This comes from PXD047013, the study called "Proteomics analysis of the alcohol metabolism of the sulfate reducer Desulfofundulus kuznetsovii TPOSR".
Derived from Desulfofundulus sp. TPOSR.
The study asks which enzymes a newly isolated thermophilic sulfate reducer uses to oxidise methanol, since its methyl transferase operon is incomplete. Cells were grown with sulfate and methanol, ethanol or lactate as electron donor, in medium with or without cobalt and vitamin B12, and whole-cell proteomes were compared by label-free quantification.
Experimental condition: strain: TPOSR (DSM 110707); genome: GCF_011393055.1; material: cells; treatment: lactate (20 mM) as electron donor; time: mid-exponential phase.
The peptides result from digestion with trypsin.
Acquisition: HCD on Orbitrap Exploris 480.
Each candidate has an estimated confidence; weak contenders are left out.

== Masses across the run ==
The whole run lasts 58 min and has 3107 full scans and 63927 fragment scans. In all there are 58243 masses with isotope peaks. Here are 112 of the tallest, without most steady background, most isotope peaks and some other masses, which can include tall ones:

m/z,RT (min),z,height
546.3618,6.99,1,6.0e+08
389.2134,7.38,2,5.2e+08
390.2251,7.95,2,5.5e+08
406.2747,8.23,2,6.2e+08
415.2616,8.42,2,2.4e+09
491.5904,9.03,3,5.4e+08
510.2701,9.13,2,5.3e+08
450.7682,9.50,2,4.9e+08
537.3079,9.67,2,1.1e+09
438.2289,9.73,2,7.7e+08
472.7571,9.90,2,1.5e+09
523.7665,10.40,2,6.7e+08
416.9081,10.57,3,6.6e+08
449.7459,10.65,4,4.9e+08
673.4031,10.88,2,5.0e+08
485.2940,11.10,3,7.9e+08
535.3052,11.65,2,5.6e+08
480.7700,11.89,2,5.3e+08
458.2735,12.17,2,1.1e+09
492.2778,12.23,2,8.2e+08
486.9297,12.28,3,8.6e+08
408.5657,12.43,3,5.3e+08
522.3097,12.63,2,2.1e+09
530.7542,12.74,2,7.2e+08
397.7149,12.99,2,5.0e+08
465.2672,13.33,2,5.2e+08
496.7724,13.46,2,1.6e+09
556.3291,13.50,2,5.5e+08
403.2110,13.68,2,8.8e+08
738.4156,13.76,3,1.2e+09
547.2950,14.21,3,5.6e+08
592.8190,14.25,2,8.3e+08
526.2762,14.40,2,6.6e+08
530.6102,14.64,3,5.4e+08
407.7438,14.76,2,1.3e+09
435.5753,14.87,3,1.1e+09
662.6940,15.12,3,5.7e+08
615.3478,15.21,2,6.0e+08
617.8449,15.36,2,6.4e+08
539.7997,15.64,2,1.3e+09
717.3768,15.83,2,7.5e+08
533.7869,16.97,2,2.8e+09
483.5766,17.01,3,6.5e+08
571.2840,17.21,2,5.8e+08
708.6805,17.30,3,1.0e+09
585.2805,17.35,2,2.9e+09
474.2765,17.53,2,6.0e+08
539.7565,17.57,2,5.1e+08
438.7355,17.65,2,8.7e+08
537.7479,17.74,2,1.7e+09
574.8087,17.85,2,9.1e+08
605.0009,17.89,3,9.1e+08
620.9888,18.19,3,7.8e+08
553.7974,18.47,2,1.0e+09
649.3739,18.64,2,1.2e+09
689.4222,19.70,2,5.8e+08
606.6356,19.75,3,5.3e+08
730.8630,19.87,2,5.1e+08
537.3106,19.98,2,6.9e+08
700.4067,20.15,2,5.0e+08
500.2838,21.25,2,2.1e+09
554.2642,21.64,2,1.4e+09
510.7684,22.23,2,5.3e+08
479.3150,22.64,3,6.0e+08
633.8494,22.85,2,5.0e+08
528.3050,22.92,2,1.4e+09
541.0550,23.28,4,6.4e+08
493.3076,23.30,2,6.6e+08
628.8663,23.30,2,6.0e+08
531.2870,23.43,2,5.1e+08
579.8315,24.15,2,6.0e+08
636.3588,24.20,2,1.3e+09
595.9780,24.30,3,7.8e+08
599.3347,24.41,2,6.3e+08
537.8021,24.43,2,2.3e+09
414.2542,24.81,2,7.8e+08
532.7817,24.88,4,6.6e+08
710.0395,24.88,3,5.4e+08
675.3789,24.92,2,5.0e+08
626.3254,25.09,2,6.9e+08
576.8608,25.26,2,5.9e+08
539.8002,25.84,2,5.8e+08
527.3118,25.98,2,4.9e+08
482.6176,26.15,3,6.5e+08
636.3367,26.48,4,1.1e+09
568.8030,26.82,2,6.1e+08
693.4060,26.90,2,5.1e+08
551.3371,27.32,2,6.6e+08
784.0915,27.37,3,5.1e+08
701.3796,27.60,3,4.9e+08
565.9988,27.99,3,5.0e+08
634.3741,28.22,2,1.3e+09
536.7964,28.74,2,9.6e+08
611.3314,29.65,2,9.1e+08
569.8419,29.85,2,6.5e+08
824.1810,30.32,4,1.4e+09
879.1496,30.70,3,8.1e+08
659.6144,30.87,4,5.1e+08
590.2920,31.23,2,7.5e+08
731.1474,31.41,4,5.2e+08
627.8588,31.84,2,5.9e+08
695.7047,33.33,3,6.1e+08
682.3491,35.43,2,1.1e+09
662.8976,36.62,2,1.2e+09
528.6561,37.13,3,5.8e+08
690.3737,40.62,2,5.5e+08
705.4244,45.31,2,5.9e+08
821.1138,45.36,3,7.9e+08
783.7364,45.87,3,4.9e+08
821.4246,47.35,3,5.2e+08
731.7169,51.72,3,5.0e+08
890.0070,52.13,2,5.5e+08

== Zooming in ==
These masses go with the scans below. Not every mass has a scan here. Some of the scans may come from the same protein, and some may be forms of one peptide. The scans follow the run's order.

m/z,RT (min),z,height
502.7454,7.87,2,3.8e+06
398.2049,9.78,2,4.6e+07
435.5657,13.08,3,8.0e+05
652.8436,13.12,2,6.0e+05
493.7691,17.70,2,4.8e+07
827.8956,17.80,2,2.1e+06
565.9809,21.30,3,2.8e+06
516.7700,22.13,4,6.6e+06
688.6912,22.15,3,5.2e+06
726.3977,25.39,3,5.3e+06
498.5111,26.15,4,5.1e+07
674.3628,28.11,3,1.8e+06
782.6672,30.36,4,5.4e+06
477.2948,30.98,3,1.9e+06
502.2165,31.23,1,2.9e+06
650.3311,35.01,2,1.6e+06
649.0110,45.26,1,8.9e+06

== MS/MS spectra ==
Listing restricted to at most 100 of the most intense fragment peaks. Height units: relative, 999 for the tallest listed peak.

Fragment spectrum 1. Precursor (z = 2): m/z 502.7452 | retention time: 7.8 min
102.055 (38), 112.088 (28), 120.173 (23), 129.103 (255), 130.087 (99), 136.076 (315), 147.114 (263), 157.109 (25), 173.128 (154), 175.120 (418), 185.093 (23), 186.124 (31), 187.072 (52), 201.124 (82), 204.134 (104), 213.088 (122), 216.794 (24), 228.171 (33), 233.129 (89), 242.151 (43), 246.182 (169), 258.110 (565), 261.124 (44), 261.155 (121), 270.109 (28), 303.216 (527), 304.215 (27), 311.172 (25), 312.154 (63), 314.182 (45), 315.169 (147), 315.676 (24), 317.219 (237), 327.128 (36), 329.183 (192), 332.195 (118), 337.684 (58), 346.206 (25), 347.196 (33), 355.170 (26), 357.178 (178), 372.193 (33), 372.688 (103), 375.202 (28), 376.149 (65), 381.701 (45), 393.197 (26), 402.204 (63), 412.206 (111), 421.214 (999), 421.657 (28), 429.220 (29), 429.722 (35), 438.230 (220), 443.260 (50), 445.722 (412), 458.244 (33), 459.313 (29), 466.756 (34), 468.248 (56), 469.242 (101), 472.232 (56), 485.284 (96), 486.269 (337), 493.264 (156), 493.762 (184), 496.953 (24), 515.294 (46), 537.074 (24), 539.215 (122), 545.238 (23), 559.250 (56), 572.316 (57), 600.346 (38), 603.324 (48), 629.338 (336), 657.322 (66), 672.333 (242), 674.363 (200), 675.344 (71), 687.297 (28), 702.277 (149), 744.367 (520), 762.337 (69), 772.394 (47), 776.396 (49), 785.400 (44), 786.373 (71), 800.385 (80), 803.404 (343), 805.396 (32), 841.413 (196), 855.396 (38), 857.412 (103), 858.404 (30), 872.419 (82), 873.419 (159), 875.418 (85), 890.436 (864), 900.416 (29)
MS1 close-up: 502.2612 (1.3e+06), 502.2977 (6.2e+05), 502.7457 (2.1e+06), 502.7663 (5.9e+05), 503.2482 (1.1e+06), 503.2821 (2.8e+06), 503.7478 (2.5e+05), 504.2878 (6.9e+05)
Interpreted peaks:
112.088  Imm-R-NH3
136.076  Imm-Y
157.109  y1-H2O
175.120  y1
233.129  a2
261.124  b2
270.109  int(PDG)
303.216  y2
315.169  y6++
372.688  y7++
376.149  b3
412.206  y8-H2O++
421.214  y8++
515.294  y4
539.215  int(PDGGPD)
572.316  y5
629.338  y6
702.277  b7
744.367  y7
841.413  y8
Peptide call: YPDGGPDKR [0.99]
From: CRISPR-associated protein, Csh2 family (SAMN02745219_03416, A0A1M6MEL9, Desulfofundulus thermosubterraneus)
Likely interfering peptide: GGSEAINSNR [z=2] - y5 603.324, y6 674.363, y7 803.404, y8 890.436

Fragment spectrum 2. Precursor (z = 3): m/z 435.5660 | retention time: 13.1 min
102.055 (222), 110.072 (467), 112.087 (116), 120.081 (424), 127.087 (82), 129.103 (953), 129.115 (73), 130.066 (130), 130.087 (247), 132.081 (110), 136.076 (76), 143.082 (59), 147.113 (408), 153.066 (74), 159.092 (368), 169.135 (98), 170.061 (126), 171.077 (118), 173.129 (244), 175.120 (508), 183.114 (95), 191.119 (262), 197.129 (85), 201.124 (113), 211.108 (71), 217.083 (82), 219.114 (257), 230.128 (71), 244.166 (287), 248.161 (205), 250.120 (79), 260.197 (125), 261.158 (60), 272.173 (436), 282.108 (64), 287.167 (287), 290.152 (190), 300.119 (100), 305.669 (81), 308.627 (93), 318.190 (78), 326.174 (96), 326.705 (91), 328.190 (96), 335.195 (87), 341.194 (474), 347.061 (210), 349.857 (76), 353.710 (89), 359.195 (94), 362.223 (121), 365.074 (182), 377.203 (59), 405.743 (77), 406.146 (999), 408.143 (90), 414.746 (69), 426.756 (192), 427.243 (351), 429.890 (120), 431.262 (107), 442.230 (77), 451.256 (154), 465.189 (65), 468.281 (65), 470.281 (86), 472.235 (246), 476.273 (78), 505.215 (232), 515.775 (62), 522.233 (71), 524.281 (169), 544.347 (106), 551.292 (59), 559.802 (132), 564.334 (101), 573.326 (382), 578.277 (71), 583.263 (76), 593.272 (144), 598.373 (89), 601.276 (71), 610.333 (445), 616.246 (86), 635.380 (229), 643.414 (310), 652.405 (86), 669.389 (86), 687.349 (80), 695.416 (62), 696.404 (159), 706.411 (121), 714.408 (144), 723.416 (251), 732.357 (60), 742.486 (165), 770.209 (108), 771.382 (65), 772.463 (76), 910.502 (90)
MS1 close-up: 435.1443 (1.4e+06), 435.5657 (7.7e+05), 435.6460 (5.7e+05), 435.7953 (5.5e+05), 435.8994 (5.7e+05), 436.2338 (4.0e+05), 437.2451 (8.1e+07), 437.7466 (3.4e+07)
Interpreted peaks:
102.055  Imm-E
110.072  Imm-H
129.103  y1-H2O
130.087  y1-NH3
147.113  y1
159.092  Imm-W
230.128  a2
248.161  y2
287.167  y5++
349.857  y9+++
359.195  y3-H2O
377.203  y3
429.890  parent-NH3+++
476.273  y4
515.775  y9-NH3++
524.281  y9++
551.292  y10-NH3++
559.802  y10++
573.326  y5
732.357  b6
910.502  y8
Peptide call: WAHSLHPVETK [0.99]
From: CRISPR-associated protein, Csh2 family (SAMN02745219_03416, A0A1M6MEL9, Desulfofundulus thermosubterraneus)

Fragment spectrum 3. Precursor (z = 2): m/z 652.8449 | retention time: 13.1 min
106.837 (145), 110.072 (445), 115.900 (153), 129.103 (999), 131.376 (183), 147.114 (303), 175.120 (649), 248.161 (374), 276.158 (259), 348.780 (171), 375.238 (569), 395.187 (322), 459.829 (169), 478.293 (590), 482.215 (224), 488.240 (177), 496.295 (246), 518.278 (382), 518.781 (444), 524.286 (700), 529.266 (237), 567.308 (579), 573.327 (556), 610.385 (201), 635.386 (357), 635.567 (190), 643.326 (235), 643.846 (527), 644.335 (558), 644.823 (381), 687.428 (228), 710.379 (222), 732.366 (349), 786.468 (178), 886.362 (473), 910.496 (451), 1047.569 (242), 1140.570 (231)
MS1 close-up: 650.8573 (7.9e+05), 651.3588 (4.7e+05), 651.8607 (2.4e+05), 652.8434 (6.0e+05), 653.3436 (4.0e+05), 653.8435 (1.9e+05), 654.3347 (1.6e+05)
Same neutral mass as scan 2, in a different charge state and at about the same time. Shared peaks include that scan's b6, y1, y2, y5, y8 and y9++.
Interpreted peaks:
110.072  Imm-H
129.103  y1-H2O
147.114  y1
248.161  y2
395.187  b3
482.215  b4
524.286  y9++
529.266  b9++
573.327  y5
643.846  parent-H2O++
644.335  parent-NH3++
710.379  y6
732.366  b6
910.496  y8
1047.569  y9
1140.570  b10-H2O
Peptide call: WAHSLHPVETK [0.99]
From: CRISPR-associated protein, Csh2 family (SAMN02745219_03416, A0A1M6MEL9, Desulfofundulus thermosubterraneus)

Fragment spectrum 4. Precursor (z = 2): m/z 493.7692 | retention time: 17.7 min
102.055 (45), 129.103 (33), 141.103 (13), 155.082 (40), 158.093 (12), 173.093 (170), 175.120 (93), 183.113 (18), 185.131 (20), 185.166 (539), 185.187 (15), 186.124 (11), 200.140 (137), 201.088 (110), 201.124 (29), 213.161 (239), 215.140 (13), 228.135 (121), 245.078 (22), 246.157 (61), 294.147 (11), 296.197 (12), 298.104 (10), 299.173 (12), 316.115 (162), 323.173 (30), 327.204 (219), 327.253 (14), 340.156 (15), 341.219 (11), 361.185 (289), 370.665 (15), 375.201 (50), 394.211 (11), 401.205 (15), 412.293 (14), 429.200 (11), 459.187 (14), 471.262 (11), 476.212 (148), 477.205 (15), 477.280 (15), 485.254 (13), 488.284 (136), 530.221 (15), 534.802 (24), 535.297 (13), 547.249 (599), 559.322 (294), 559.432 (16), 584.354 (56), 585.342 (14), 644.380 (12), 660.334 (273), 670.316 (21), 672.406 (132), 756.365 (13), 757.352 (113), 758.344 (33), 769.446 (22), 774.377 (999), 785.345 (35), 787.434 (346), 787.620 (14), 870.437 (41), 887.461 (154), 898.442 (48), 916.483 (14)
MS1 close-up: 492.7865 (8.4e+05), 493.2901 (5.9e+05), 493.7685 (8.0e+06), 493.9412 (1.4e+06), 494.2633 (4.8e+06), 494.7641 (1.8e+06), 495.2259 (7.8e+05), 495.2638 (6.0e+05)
Interpreted peaks:
102.055  Imm-E
158.093  y1-NH3
173.093  a2
175.120  y1
201.088  b2
246.157  y2
298.104  b3-NH3
375.201  y3
471.262  y4-NH3
485.254  parent-NH3++
488.284  y4
559.322  y5
672.406  y6
Peptide call: AENLALEAR [0.98]
From: C_GCAxxG_C_C family protein (GFC01_07850, A0A6N7IQ42, Desulfofundulus thermobenzoicus)

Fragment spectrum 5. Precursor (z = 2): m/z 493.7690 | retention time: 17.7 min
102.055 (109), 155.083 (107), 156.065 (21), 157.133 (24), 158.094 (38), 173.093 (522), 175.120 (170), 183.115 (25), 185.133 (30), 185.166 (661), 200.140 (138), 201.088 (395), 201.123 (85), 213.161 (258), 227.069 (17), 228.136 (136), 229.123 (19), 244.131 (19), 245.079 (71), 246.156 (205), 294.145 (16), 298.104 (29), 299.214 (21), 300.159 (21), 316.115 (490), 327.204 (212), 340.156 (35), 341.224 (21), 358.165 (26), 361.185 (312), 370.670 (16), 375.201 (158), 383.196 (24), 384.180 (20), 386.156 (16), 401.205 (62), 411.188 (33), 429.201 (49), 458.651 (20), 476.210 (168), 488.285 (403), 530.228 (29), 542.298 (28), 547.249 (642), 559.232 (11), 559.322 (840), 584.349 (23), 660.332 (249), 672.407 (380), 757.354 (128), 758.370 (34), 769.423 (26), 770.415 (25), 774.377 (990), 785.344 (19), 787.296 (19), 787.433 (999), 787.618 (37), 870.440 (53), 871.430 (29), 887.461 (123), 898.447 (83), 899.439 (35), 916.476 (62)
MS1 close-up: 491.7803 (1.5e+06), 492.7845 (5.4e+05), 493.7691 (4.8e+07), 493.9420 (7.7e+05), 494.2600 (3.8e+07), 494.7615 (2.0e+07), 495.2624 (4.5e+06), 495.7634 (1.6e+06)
Same precursor as scan 4 and at about the same time. The peaks in common include that scan's b2, y1, y2, y3, y4, y5 and y6.
Interpreted peaks:
102.055  Imm-E
158.094  y1-NH3
173.093  a2
175.120  y1
201.088  b2
246.156  y2
298.104  b3-NH3
375.201  y3
411.188  b4-NH3
488.285  y4
542.298  y5-NH3
559.322  y5
672.407  y6
769.423  y7-NH3
Peptide call: AENLALEAR [0.99]
From: C_GCAxxG_C_C family protein (GFC01_07850, A0A6N7IQ42, Desulfofundulus thermobenzoicus)

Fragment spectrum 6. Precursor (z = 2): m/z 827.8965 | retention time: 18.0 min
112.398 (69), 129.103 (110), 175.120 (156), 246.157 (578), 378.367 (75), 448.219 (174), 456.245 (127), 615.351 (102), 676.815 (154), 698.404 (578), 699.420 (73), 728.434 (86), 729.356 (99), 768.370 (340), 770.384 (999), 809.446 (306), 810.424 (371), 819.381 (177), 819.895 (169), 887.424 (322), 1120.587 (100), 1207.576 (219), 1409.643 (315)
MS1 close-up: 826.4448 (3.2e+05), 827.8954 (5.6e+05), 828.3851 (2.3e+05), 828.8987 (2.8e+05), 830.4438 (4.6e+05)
Interpreted peaks:
175.120  y1
246.157  y2
448.219  y4
676.815  y12-NH3++
768.370  b7
770.384  y14++
819.381  parent-NH3++
887.424  y8
1207.576  b11
1409.643  b13
Peptide call: DGIPNRDPLNDSDAR [0.90]
From: CRISPR-associated protein, Csh2 family (SAMN02745219_03416, A0A1M6MEL9, Desulfofundulus thermosubterraneus)

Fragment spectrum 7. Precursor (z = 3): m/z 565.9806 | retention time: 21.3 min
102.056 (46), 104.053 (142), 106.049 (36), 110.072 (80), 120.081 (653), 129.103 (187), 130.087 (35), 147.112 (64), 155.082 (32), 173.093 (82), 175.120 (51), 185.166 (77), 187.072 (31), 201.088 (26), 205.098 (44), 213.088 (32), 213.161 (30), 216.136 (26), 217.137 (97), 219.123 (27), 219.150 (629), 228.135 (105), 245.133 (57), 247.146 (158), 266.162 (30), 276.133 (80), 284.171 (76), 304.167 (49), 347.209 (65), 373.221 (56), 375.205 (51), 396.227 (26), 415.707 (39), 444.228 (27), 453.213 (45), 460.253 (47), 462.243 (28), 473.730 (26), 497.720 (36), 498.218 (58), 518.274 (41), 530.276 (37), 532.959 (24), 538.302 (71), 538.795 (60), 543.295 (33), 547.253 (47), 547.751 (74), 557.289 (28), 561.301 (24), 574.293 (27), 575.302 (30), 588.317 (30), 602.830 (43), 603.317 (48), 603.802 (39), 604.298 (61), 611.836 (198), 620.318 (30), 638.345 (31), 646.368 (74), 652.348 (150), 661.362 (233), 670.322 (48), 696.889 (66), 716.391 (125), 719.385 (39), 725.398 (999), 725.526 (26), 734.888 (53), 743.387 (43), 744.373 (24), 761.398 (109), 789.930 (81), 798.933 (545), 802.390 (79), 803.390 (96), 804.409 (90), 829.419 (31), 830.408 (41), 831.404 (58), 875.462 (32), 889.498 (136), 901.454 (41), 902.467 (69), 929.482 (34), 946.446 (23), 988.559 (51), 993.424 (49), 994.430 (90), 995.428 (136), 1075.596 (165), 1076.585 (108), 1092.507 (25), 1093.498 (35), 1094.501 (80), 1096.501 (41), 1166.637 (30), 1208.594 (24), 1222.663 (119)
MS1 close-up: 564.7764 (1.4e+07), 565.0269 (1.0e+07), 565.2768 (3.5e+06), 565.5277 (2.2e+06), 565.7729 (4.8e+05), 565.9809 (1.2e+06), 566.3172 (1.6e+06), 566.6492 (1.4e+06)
Interpreted peaks:
110.072  Imm-H
120.081  Imm-F
129.103  y1-H2O
130.087  y1-NH3
147.112  y1
205.098  int(FG)
216.136  int(KS)
219.150  a2
228.135  int(GAV)
247.146  b2
266.162  y2-H2O
276.133  int(FGA)
284.171  y2
304.167  b3
347.209  a4
375.205  b4
518.274  y4
532.959  y14+++
538.302  y9++
602.830  y10-H2O++
611.836  y10++
646.368  y5
661.362  y11++
696.889  y12++
716.391  y13-H2O++
725.398  y13++
743.387  y6-H2O
744.373  y6-NH3
761.398  y6
789.930  y14-H2O++
798.933  y14++
889.498  y7
988.559  y8
1075.596  y9
1222.663  y10
Peptide call: VFGAVFSVKN(deam)KSFHK [0.99]
From: CRISPR-associated protein, Csh2 family (SAMN02745219_03416, A0A1M6MEL9, Desulfofundulus thermosubterraneus)

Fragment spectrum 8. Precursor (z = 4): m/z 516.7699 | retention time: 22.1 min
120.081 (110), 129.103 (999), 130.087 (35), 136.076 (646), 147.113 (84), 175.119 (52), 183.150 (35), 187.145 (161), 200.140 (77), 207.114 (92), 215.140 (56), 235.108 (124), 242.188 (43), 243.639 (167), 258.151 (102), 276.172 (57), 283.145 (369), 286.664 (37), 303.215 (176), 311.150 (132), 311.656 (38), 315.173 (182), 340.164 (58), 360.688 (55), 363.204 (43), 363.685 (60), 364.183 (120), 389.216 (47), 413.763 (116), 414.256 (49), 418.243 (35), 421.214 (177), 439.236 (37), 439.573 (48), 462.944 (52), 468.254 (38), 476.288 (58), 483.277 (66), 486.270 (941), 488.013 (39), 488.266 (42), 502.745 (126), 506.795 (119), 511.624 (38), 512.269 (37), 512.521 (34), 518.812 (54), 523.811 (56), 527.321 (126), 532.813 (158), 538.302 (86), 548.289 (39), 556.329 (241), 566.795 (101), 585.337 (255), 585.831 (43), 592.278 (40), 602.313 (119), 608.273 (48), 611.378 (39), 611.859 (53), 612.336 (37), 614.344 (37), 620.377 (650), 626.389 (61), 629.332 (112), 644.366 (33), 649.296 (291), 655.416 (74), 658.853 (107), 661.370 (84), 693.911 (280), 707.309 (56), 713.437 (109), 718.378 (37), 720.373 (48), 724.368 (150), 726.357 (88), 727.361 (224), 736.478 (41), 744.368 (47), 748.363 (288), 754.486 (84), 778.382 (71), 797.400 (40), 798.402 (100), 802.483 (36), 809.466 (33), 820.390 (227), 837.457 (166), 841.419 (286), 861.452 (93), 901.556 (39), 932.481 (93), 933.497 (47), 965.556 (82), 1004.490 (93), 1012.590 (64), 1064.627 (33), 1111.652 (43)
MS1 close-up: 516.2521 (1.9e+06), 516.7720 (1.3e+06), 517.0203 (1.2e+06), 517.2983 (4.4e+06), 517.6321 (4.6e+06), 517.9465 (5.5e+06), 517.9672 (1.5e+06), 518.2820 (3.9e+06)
Against scan 1, the neutral mass is about 1059.57 Da heavier. Shared peaks include that scan's y1, y2, y6, y6++, y7, y8 and y8++.
Interpreted peaks:
136.076  Imm-Y
175.119  y1
235.108  b4-NH3++
258.151  y4++
286.664  y5++
303.215  y2
315.173  y6++
363.204  int(AKY)
363.685  y7-H2O++
418.243  y3
421.214  y8++
439.573  y12+++
476.288  int(LAKY)
488.013  y17++++
488.266  y17++++ isotope
502.745  y9++
512.269  parent-H2O++++
512.521  parent-H2O++++ isotope
566.795  y10++
602.313  y11++
629.332  y6
649.296  b5
658.853  y12++
720.373  a6
726.357  y7-H2O
744.368  y7
748.363  b6
841.419  y8
861.452  b7
932.481  b8
1004.490  y9
Peptide call: DVRDYVLAKYPDGGPDKR [0.99]
From: CRISPR-associated protein, Csh2 family (SAMN02745219_03416, A0A1M6MEL9, Desulfofundulus thermosubterraneus)
Likely interfering peptide: YFKVGEIKVPGGQK [z=3] - y1 147.113, y4 389.216, b3 439.236, y5 486.270, b4 538.302, y6 585.337, y7 713.437, b6 724.368, b7 837.457, b8 965.556, y10 1012.590, y11 1111.652

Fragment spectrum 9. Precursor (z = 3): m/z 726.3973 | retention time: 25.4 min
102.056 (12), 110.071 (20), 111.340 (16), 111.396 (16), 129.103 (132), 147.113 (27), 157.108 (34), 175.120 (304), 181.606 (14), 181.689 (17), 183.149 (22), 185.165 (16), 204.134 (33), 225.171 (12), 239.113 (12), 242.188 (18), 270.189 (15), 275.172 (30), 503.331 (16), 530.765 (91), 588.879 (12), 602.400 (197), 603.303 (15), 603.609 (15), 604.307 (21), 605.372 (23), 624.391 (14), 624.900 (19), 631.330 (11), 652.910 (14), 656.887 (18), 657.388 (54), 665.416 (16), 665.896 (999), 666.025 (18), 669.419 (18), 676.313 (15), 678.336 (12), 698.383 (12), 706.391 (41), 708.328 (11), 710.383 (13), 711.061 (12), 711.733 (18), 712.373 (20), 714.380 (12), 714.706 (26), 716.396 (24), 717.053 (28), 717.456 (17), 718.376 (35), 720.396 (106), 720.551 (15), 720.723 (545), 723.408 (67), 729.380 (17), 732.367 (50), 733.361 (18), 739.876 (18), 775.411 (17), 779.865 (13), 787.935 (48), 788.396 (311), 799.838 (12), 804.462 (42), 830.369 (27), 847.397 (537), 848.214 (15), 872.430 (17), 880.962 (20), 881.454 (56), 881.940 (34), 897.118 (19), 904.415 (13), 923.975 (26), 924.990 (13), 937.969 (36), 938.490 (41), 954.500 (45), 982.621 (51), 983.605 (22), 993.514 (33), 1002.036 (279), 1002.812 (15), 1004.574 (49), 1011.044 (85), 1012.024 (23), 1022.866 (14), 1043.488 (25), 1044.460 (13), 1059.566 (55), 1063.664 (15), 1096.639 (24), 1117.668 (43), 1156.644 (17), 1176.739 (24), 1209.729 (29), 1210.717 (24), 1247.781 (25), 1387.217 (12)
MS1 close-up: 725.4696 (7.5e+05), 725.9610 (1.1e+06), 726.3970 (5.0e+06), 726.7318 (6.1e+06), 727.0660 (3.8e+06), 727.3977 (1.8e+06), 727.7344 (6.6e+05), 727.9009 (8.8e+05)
Interpreted peaks:
102.056  Imm-E
157.108  y1-H2O
175.120  y1
242.188  int(IK)
270.189  b2
503.331  y4
530.765  b9++
602.400  y5
656.887  y12-H2O++
657.388  y12-NH3++
665.896  y12++
720.396  parent-H2O+++
720.723  parent-NH3+++
723.408  y13++
732.367  b6
787.935  y14++
788.396  b14++
804.462  y7
830.369  b7-NH3
847.397  b7
872.430  b16-H2O++
880.962  y16++
881.454  b16++
904.415  b8
954.500  y17++
993.514  b18-NH3++
1002.036  b18++
1004.574  y9
1011.044  y18++
1043.488  b9-NH3
1117.668  y10
Peptide call: RIFGEEDGRISLSDVSIKR [0.99]
From: CRISPR-associated protein, Csh2 family (SAMN02745219_03416, A0A1M6MEL9, Desulfofundulus thermosubterraneus)

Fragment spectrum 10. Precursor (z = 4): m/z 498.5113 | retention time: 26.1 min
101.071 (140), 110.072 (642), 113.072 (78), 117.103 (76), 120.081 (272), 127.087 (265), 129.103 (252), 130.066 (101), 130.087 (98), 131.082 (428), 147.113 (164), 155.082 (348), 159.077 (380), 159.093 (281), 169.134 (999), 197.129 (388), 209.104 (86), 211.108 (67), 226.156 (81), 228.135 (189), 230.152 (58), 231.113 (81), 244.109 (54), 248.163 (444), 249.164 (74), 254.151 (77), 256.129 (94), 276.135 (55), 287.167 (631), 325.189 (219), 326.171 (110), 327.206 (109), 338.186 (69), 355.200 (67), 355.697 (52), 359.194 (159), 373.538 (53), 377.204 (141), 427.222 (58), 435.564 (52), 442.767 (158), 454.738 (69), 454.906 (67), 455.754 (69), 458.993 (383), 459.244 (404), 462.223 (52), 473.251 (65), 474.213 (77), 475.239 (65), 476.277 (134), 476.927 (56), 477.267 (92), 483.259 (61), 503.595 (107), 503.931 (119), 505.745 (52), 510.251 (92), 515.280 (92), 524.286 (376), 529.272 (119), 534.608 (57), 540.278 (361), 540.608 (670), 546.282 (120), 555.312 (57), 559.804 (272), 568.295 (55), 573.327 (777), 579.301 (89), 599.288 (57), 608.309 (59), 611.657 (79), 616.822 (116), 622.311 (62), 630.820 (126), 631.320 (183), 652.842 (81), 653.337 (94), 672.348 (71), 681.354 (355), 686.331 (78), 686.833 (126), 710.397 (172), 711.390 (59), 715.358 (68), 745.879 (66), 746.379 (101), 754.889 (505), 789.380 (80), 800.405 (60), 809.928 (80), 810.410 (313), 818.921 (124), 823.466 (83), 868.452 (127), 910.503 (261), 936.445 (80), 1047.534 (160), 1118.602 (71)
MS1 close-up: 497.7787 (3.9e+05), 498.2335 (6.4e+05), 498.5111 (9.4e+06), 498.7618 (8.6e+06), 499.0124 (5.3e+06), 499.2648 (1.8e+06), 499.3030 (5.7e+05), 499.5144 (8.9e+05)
Relative to scan 2, the neutral mass is about 686.34 Da heavier. Recurring here: that scan's y2, y3, y4, y5, y5++, y8, y9++ and y10++.
Interpreted peaks:
101.071  Imm-Q
110.072  Imm-H
120.081  Imm-F
127.087  int(GP-CO)
129.103  y1-H2O
130.087  y1-NH3
131.082  a2
147.113  y1
155.082  int(GP)
159.077  b2
159.093  Imm-W
169.134  int(PV-CO)
197.129  int(PV)
209.104  int(AH)
228.135  a3
230.152  y2-H2O
244.109  int(GW)
248.163  y2
254.151  int(GPV)
256.129  b3
276.135  int(QF)
287.167  y5++
325.189  int(PVQ)
326.171  int(PVE)
327.206  a4
338.186  int(HSL)
355.200  b4
355.697  y6++
359.194  y3-H2O
373.538  y10+++
377.204  y3
427.222  int(PVET)
435.564  y11+++
455.754  y8++
458.993  y16++++
459.244  y4-NH3
473.251  y17++++
476.277  y4
483.259  b5
503.595  y13+++
503.931  y13+++ isotope
515.280  y9-H2O++
524.286  y9++
546.282  y14+++
555.312  y5-H2O
559.804  y10++
573.327  y5
579.301  y15+++
611.657  y16+++
652.842  y11++
672.348  y12-H2O++
681.354  y12++
715.358  int(PVQFGW)
745.879  y13-H2O++
746.379  y13-NH3++
754.889  y13++
810.410  y14-NH3++
818.921  y14++
823.466  y7
868.452  y15++
910.503  y8
1118.602  y10
Peptide call: TGPVQFGWAHSLHPVETK [0.99]
From: CRISPR-associated protein, Csh2 family (SAMN02745219_03416, A0A1M6MEL9, Desulfofundulus thermosubterraneus)

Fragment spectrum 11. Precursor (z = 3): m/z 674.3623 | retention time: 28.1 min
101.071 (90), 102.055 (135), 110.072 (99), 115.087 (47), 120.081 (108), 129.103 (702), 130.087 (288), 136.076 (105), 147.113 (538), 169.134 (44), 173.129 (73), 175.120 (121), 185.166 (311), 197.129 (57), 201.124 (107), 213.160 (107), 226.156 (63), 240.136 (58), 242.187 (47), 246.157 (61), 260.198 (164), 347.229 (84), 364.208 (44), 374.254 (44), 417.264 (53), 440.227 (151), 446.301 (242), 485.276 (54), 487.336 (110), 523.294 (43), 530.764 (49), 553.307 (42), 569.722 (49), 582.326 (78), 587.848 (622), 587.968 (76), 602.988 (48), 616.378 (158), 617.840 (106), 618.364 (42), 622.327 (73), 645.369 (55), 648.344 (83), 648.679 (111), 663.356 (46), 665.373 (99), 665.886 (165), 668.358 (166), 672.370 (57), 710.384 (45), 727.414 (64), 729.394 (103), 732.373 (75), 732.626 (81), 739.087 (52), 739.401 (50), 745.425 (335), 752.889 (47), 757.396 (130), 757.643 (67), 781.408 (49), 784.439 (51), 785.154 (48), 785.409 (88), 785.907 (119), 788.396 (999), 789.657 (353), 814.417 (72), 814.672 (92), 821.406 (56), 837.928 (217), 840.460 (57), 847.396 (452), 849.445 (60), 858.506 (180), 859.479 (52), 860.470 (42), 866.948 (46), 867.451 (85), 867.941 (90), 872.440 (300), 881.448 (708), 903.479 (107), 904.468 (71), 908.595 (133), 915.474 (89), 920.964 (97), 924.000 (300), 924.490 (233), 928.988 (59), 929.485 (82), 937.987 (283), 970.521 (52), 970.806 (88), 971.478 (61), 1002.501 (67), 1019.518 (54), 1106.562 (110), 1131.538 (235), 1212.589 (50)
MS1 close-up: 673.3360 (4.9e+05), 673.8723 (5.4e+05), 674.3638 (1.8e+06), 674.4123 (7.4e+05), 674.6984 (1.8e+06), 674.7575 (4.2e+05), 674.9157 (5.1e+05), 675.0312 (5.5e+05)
Against scan 9, this peptide measures about 156.10 Da lighter. Shared peaks include that scan's b6, b7, b9++, b14++ and b16++. Moved by the same mass, divided by the ion's charge: scan 9's y4 to 347.229 (y3 here), y5 to 446.301 (y4 here), y12++ to 587.848 (y11++ here), y13++ to 645.369 (y12++ here).
Interpreted peaks:
102.055  Imm-E
120.081  Imm-F
129.103  y1-H2O
130.087  y1-NH3
147.113  y1
173.129  int(IS-CO)
201.124  int(IS)
242.187  y2-H2O
260.198  y2
347.229  y3
417.264  b3
446.301  y4
530.764  b9++
587.848  y11++
622.327  y17+++
645.369  y12++
668.358  parent-H2O+++
732.373  b6
788.396  b14++
837.928  b15++
847.396  b7
867.451  y16-H2O++
867.941  y16-NH3++
872.440  b16-H2O++
881.448  b16++
924.490  y17-NH3++
928.988  b17-H2O++
929.485  b17-NH3++
937.987  b17++
Peptide call: RIFGEEDGRISLSDVSIK [0.99]
From: CRISPR-associated protein, Csh2 family (SAMN02745219_03416, A0A1M6MEL9, Desulfofundulus thermosubterraneus)

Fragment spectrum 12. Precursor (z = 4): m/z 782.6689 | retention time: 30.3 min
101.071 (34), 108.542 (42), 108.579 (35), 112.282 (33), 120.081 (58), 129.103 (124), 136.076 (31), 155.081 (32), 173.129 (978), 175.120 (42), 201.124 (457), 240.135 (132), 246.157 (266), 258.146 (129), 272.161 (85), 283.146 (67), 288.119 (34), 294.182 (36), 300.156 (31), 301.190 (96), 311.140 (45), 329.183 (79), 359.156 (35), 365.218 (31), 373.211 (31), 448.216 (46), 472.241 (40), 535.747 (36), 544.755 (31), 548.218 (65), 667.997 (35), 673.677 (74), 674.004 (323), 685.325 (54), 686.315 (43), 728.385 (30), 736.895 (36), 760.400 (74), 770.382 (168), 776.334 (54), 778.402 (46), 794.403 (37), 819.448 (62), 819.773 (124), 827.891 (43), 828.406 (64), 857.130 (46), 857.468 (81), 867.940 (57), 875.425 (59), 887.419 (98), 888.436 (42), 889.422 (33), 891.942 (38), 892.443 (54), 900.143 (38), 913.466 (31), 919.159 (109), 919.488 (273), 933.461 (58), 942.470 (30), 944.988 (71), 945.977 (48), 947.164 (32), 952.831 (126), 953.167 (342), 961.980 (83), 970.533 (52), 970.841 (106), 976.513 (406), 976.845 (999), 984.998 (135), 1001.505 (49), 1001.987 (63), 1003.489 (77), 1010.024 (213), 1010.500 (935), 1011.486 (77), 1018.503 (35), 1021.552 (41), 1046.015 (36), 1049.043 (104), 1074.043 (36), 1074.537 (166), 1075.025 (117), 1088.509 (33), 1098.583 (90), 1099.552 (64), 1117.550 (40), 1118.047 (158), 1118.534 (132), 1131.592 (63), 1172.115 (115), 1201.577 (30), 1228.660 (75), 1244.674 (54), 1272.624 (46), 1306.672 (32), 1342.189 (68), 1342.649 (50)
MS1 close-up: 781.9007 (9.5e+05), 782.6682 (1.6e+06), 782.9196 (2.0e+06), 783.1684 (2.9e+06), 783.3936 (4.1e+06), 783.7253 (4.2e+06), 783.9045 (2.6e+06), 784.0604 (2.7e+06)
Against scan 6, the neutral mass is about 1472.87 Da heavier. The peaks in common include that scan's y1, y2, y4, y8 and y14++.
Interpreted peaks:
120.081  Imm-F
173.129  a2
175.120  y1
201.124  b2
246.157  y2
272.161  b3
288.119  int(TGE)
300.156  int(GEI)
329.183  int(VATG)
359.156  int(ATGE)
373.211  b4
448.216  y4
685.325  y12++
770.382  y14++
778.402  parent-NH3++++
819.448  y22+++
827.891  y15++
857.130  y23+++
857.468  y23+++ isotope
887.419  y8
891.942  y16++
892.443  y16++ isotope
900.143  y24+++
919.159  y25+++
919.488  y25+++ isotope
952.831  y26+++
953.167  y26+++ isotope
976.513  y27+++
976.845  y27+++ isotope
984.998  y18++
1049.043  y19++
1098.583  y20++
1172.115  y21++
1228.660  y22++
Peptide call: TVATGEILFVKSVKDGIPNRDPLNDSDAR [0.99]
From: CRISPR-associated protein, Csh2 family (SAMN02745219_03416, A0A1M6MEL9, Desulfofundulus thermosubterraneus)
Likely interfering peptide: VARDDEPFSALAFK [z=2] - y2 294.182, y3 365.218, b6 686.315, b10 1088.509, b12 1272.624

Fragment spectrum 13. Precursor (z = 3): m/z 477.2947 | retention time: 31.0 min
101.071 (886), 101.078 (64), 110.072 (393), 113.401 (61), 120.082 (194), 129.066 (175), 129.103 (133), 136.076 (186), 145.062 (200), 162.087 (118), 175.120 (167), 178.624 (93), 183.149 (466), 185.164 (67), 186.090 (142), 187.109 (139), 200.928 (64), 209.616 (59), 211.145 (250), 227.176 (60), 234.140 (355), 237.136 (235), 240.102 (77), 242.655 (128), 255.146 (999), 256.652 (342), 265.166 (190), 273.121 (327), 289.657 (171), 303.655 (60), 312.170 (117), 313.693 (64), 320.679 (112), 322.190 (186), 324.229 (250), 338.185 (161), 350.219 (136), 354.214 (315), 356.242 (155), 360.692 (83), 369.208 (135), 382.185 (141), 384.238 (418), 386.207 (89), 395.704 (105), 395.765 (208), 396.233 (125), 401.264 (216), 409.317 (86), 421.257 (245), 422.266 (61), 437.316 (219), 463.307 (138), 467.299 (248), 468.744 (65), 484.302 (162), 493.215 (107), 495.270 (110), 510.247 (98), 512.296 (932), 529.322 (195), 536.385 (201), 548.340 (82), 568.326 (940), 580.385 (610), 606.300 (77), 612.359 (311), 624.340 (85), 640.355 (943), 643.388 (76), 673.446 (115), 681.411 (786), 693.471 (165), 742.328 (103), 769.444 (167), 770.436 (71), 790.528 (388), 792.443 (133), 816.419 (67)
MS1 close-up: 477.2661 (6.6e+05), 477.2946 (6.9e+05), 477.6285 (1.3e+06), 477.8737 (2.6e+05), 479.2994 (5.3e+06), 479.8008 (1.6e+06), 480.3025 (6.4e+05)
Interpreted peaks:
101.071  Imm-Q
110.072  Imm-H
237.136  y2-H2O
255.146  y2
256.652  b5++
312.170  b6-NH3++
320.679  b6++
324.229  int(PLL)
350.219  int(LVH)
354.214  y3
356.242  a4
360.692  b7-NH3++
369.208  b7++
384.238  b4
395.765  y7++
437.316  int(PLLL)
463.307  int(LLVH)
467.299  y4
484.302  a5
495.270  b5-NH3
512.296  b5
536.385  int(PLLLV)
580.385  y5
612.359  a6
640.355  b6
673.446  int(PLLLVH)
693.471  y6
790.528  y7
Peptide call: GRGLQQPLLLVHV [0.99]
From: CRISPR-associated protein, Csh2 family (SAMN02745219_03416, A0A1M6MEL9, Desulfofundulus thermosubterraneus)

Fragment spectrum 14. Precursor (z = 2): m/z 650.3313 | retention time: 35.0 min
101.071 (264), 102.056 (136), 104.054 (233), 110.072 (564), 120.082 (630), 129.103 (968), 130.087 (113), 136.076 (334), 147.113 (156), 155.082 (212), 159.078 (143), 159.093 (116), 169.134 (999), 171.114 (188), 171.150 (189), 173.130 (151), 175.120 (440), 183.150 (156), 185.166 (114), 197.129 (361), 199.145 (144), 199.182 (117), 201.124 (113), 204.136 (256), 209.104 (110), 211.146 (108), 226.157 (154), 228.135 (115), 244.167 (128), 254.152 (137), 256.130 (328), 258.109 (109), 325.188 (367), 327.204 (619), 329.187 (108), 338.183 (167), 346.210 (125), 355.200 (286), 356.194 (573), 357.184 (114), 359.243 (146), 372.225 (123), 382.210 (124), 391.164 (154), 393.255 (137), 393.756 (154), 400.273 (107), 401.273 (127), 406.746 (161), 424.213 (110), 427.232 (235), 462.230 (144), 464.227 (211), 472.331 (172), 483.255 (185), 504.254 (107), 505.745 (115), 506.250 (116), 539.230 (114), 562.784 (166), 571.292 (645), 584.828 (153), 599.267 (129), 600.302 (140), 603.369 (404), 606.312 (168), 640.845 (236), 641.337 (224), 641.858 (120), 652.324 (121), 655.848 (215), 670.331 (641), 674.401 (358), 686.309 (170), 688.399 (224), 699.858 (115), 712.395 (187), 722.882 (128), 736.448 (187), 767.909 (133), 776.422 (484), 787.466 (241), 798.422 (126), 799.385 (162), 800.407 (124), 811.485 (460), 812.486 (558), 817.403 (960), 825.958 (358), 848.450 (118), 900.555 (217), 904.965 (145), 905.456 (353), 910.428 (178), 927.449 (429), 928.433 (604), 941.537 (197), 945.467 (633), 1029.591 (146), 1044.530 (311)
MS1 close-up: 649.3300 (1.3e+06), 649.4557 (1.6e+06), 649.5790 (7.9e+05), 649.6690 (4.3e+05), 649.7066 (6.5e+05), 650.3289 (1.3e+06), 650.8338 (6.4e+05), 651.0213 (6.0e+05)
Relative to scan 10, the neutral mass is about 691.37 Da lighter. Shared peaks include that scan's b2, b3, b4 and b5. Moved by the same mass: scan 10's y10 to 427.232 (y4 here).
Interpreted peaks:
101.071  Imm-Q
110.072  Imm-H
120.082  Imm-F
159.078  b2
159.093  Imm-W
201.124  y2-H2O
228.135  a3
254.152  int(GPV)
256.130  b3
325.188  int(PVQ)
327.204  a4
338.183  y3-H2O
355.200  b4
356.194  y3
382.210  int(GPVQ)
427.232  y4
464.227  y8-H2O++
483.255  b5
562.784  y10-NH3++
571.292  y10++
652.324  y6-H2O
670.331  y6
799.385  y7-H2O
817.403  y7
927.449  b9-NH3
928.433  y8-NH3
945.467  y8
1044.530  y9
Peptide call: TGPVQFGWAHSL [0.99]
From: CRISPR-associated protein, Csh2 family (SAMN02745219_03416, A0A1M6MEL9, Desulfofundulus thermosubterraneus)

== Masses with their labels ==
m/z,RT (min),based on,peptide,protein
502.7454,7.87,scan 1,YPDGGPDKR,"CRISPR-associated protein, Csh2 family (A0A1M6MEL9)"
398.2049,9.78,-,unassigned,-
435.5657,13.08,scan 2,WAHSLHPVETK,"CRISPR-associated protein, Csh2 family (A0A1M6MEL9)"
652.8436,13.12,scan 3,WAHSLHPVETK,"CRISPR-associated protein, Csh2 family (A0A1M6MEL9)"
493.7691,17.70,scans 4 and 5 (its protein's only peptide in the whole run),AENLALEAR,C_GCAxxG_C_C family protein (A0A6N7IQ42) (rests on one peptide)
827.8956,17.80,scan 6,DGIPNRDPLNDSDAR,"CRISPR-associated protein, Csh2 family (A0A1M6MEL9)"
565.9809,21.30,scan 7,VFGAVFSVKN(deam)KSFHK,"CRISPR-associated protein, Csh2 family (A0A1M6MEL9)"
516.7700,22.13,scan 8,DVRDYVLAKYPDGGPDKR,"CRISPR-associated protein, Csh2 family (A0A1M6MEL9)"
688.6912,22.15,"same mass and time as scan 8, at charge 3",DVRDYVLAKYPDGGPDKR,"CRISPR-associated protein, Csh2 family (A0A1M6MEL9)"
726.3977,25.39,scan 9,RIFGEEDGRISLSDVSIKR,"CRISPR-associated protein, Csh2 family (A0A1M6MEL9)"
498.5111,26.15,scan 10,TGPVQFGWAHSLHPVETK,"CRISPR-associated protein, Csh2 family (A0A1M6MEL9)"
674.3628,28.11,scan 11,RIFGEEDGRISLSDVSIK,"CRISPR-associated protein, Csh2 family (A0A1M6MEL9)"
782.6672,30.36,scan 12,TVATGEILFVKSVKDGIPNRDPLNDSDAR,"CRISPR-associated protein, Csh2 family (A0A1M6MEL9)"
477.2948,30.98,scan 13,GRGLQQPLLLVHV,"CRISPR-associated protein, Csh2 family (A0A1M6MEL9)"
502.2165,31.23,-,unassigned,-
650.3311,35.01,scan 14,TGPVQFGWAHSL,"CRISPR-associated protein, Csh2 family (A0A1M6MEL9)"
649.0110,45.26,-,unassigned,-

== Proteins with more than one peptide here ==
- Scans 1, 2, 3, 6, 7, 8, 9, 10, 11, 12, 13 and 14: 11 peptides of CRISPR-associated protein, Csh2 family (SAMN02745219_03416, A0A1M6MEL9, Desulfofundulus thermosubterraneus). These scans cover residues 2-67, 117-149 and 218-230 of its 313 residues.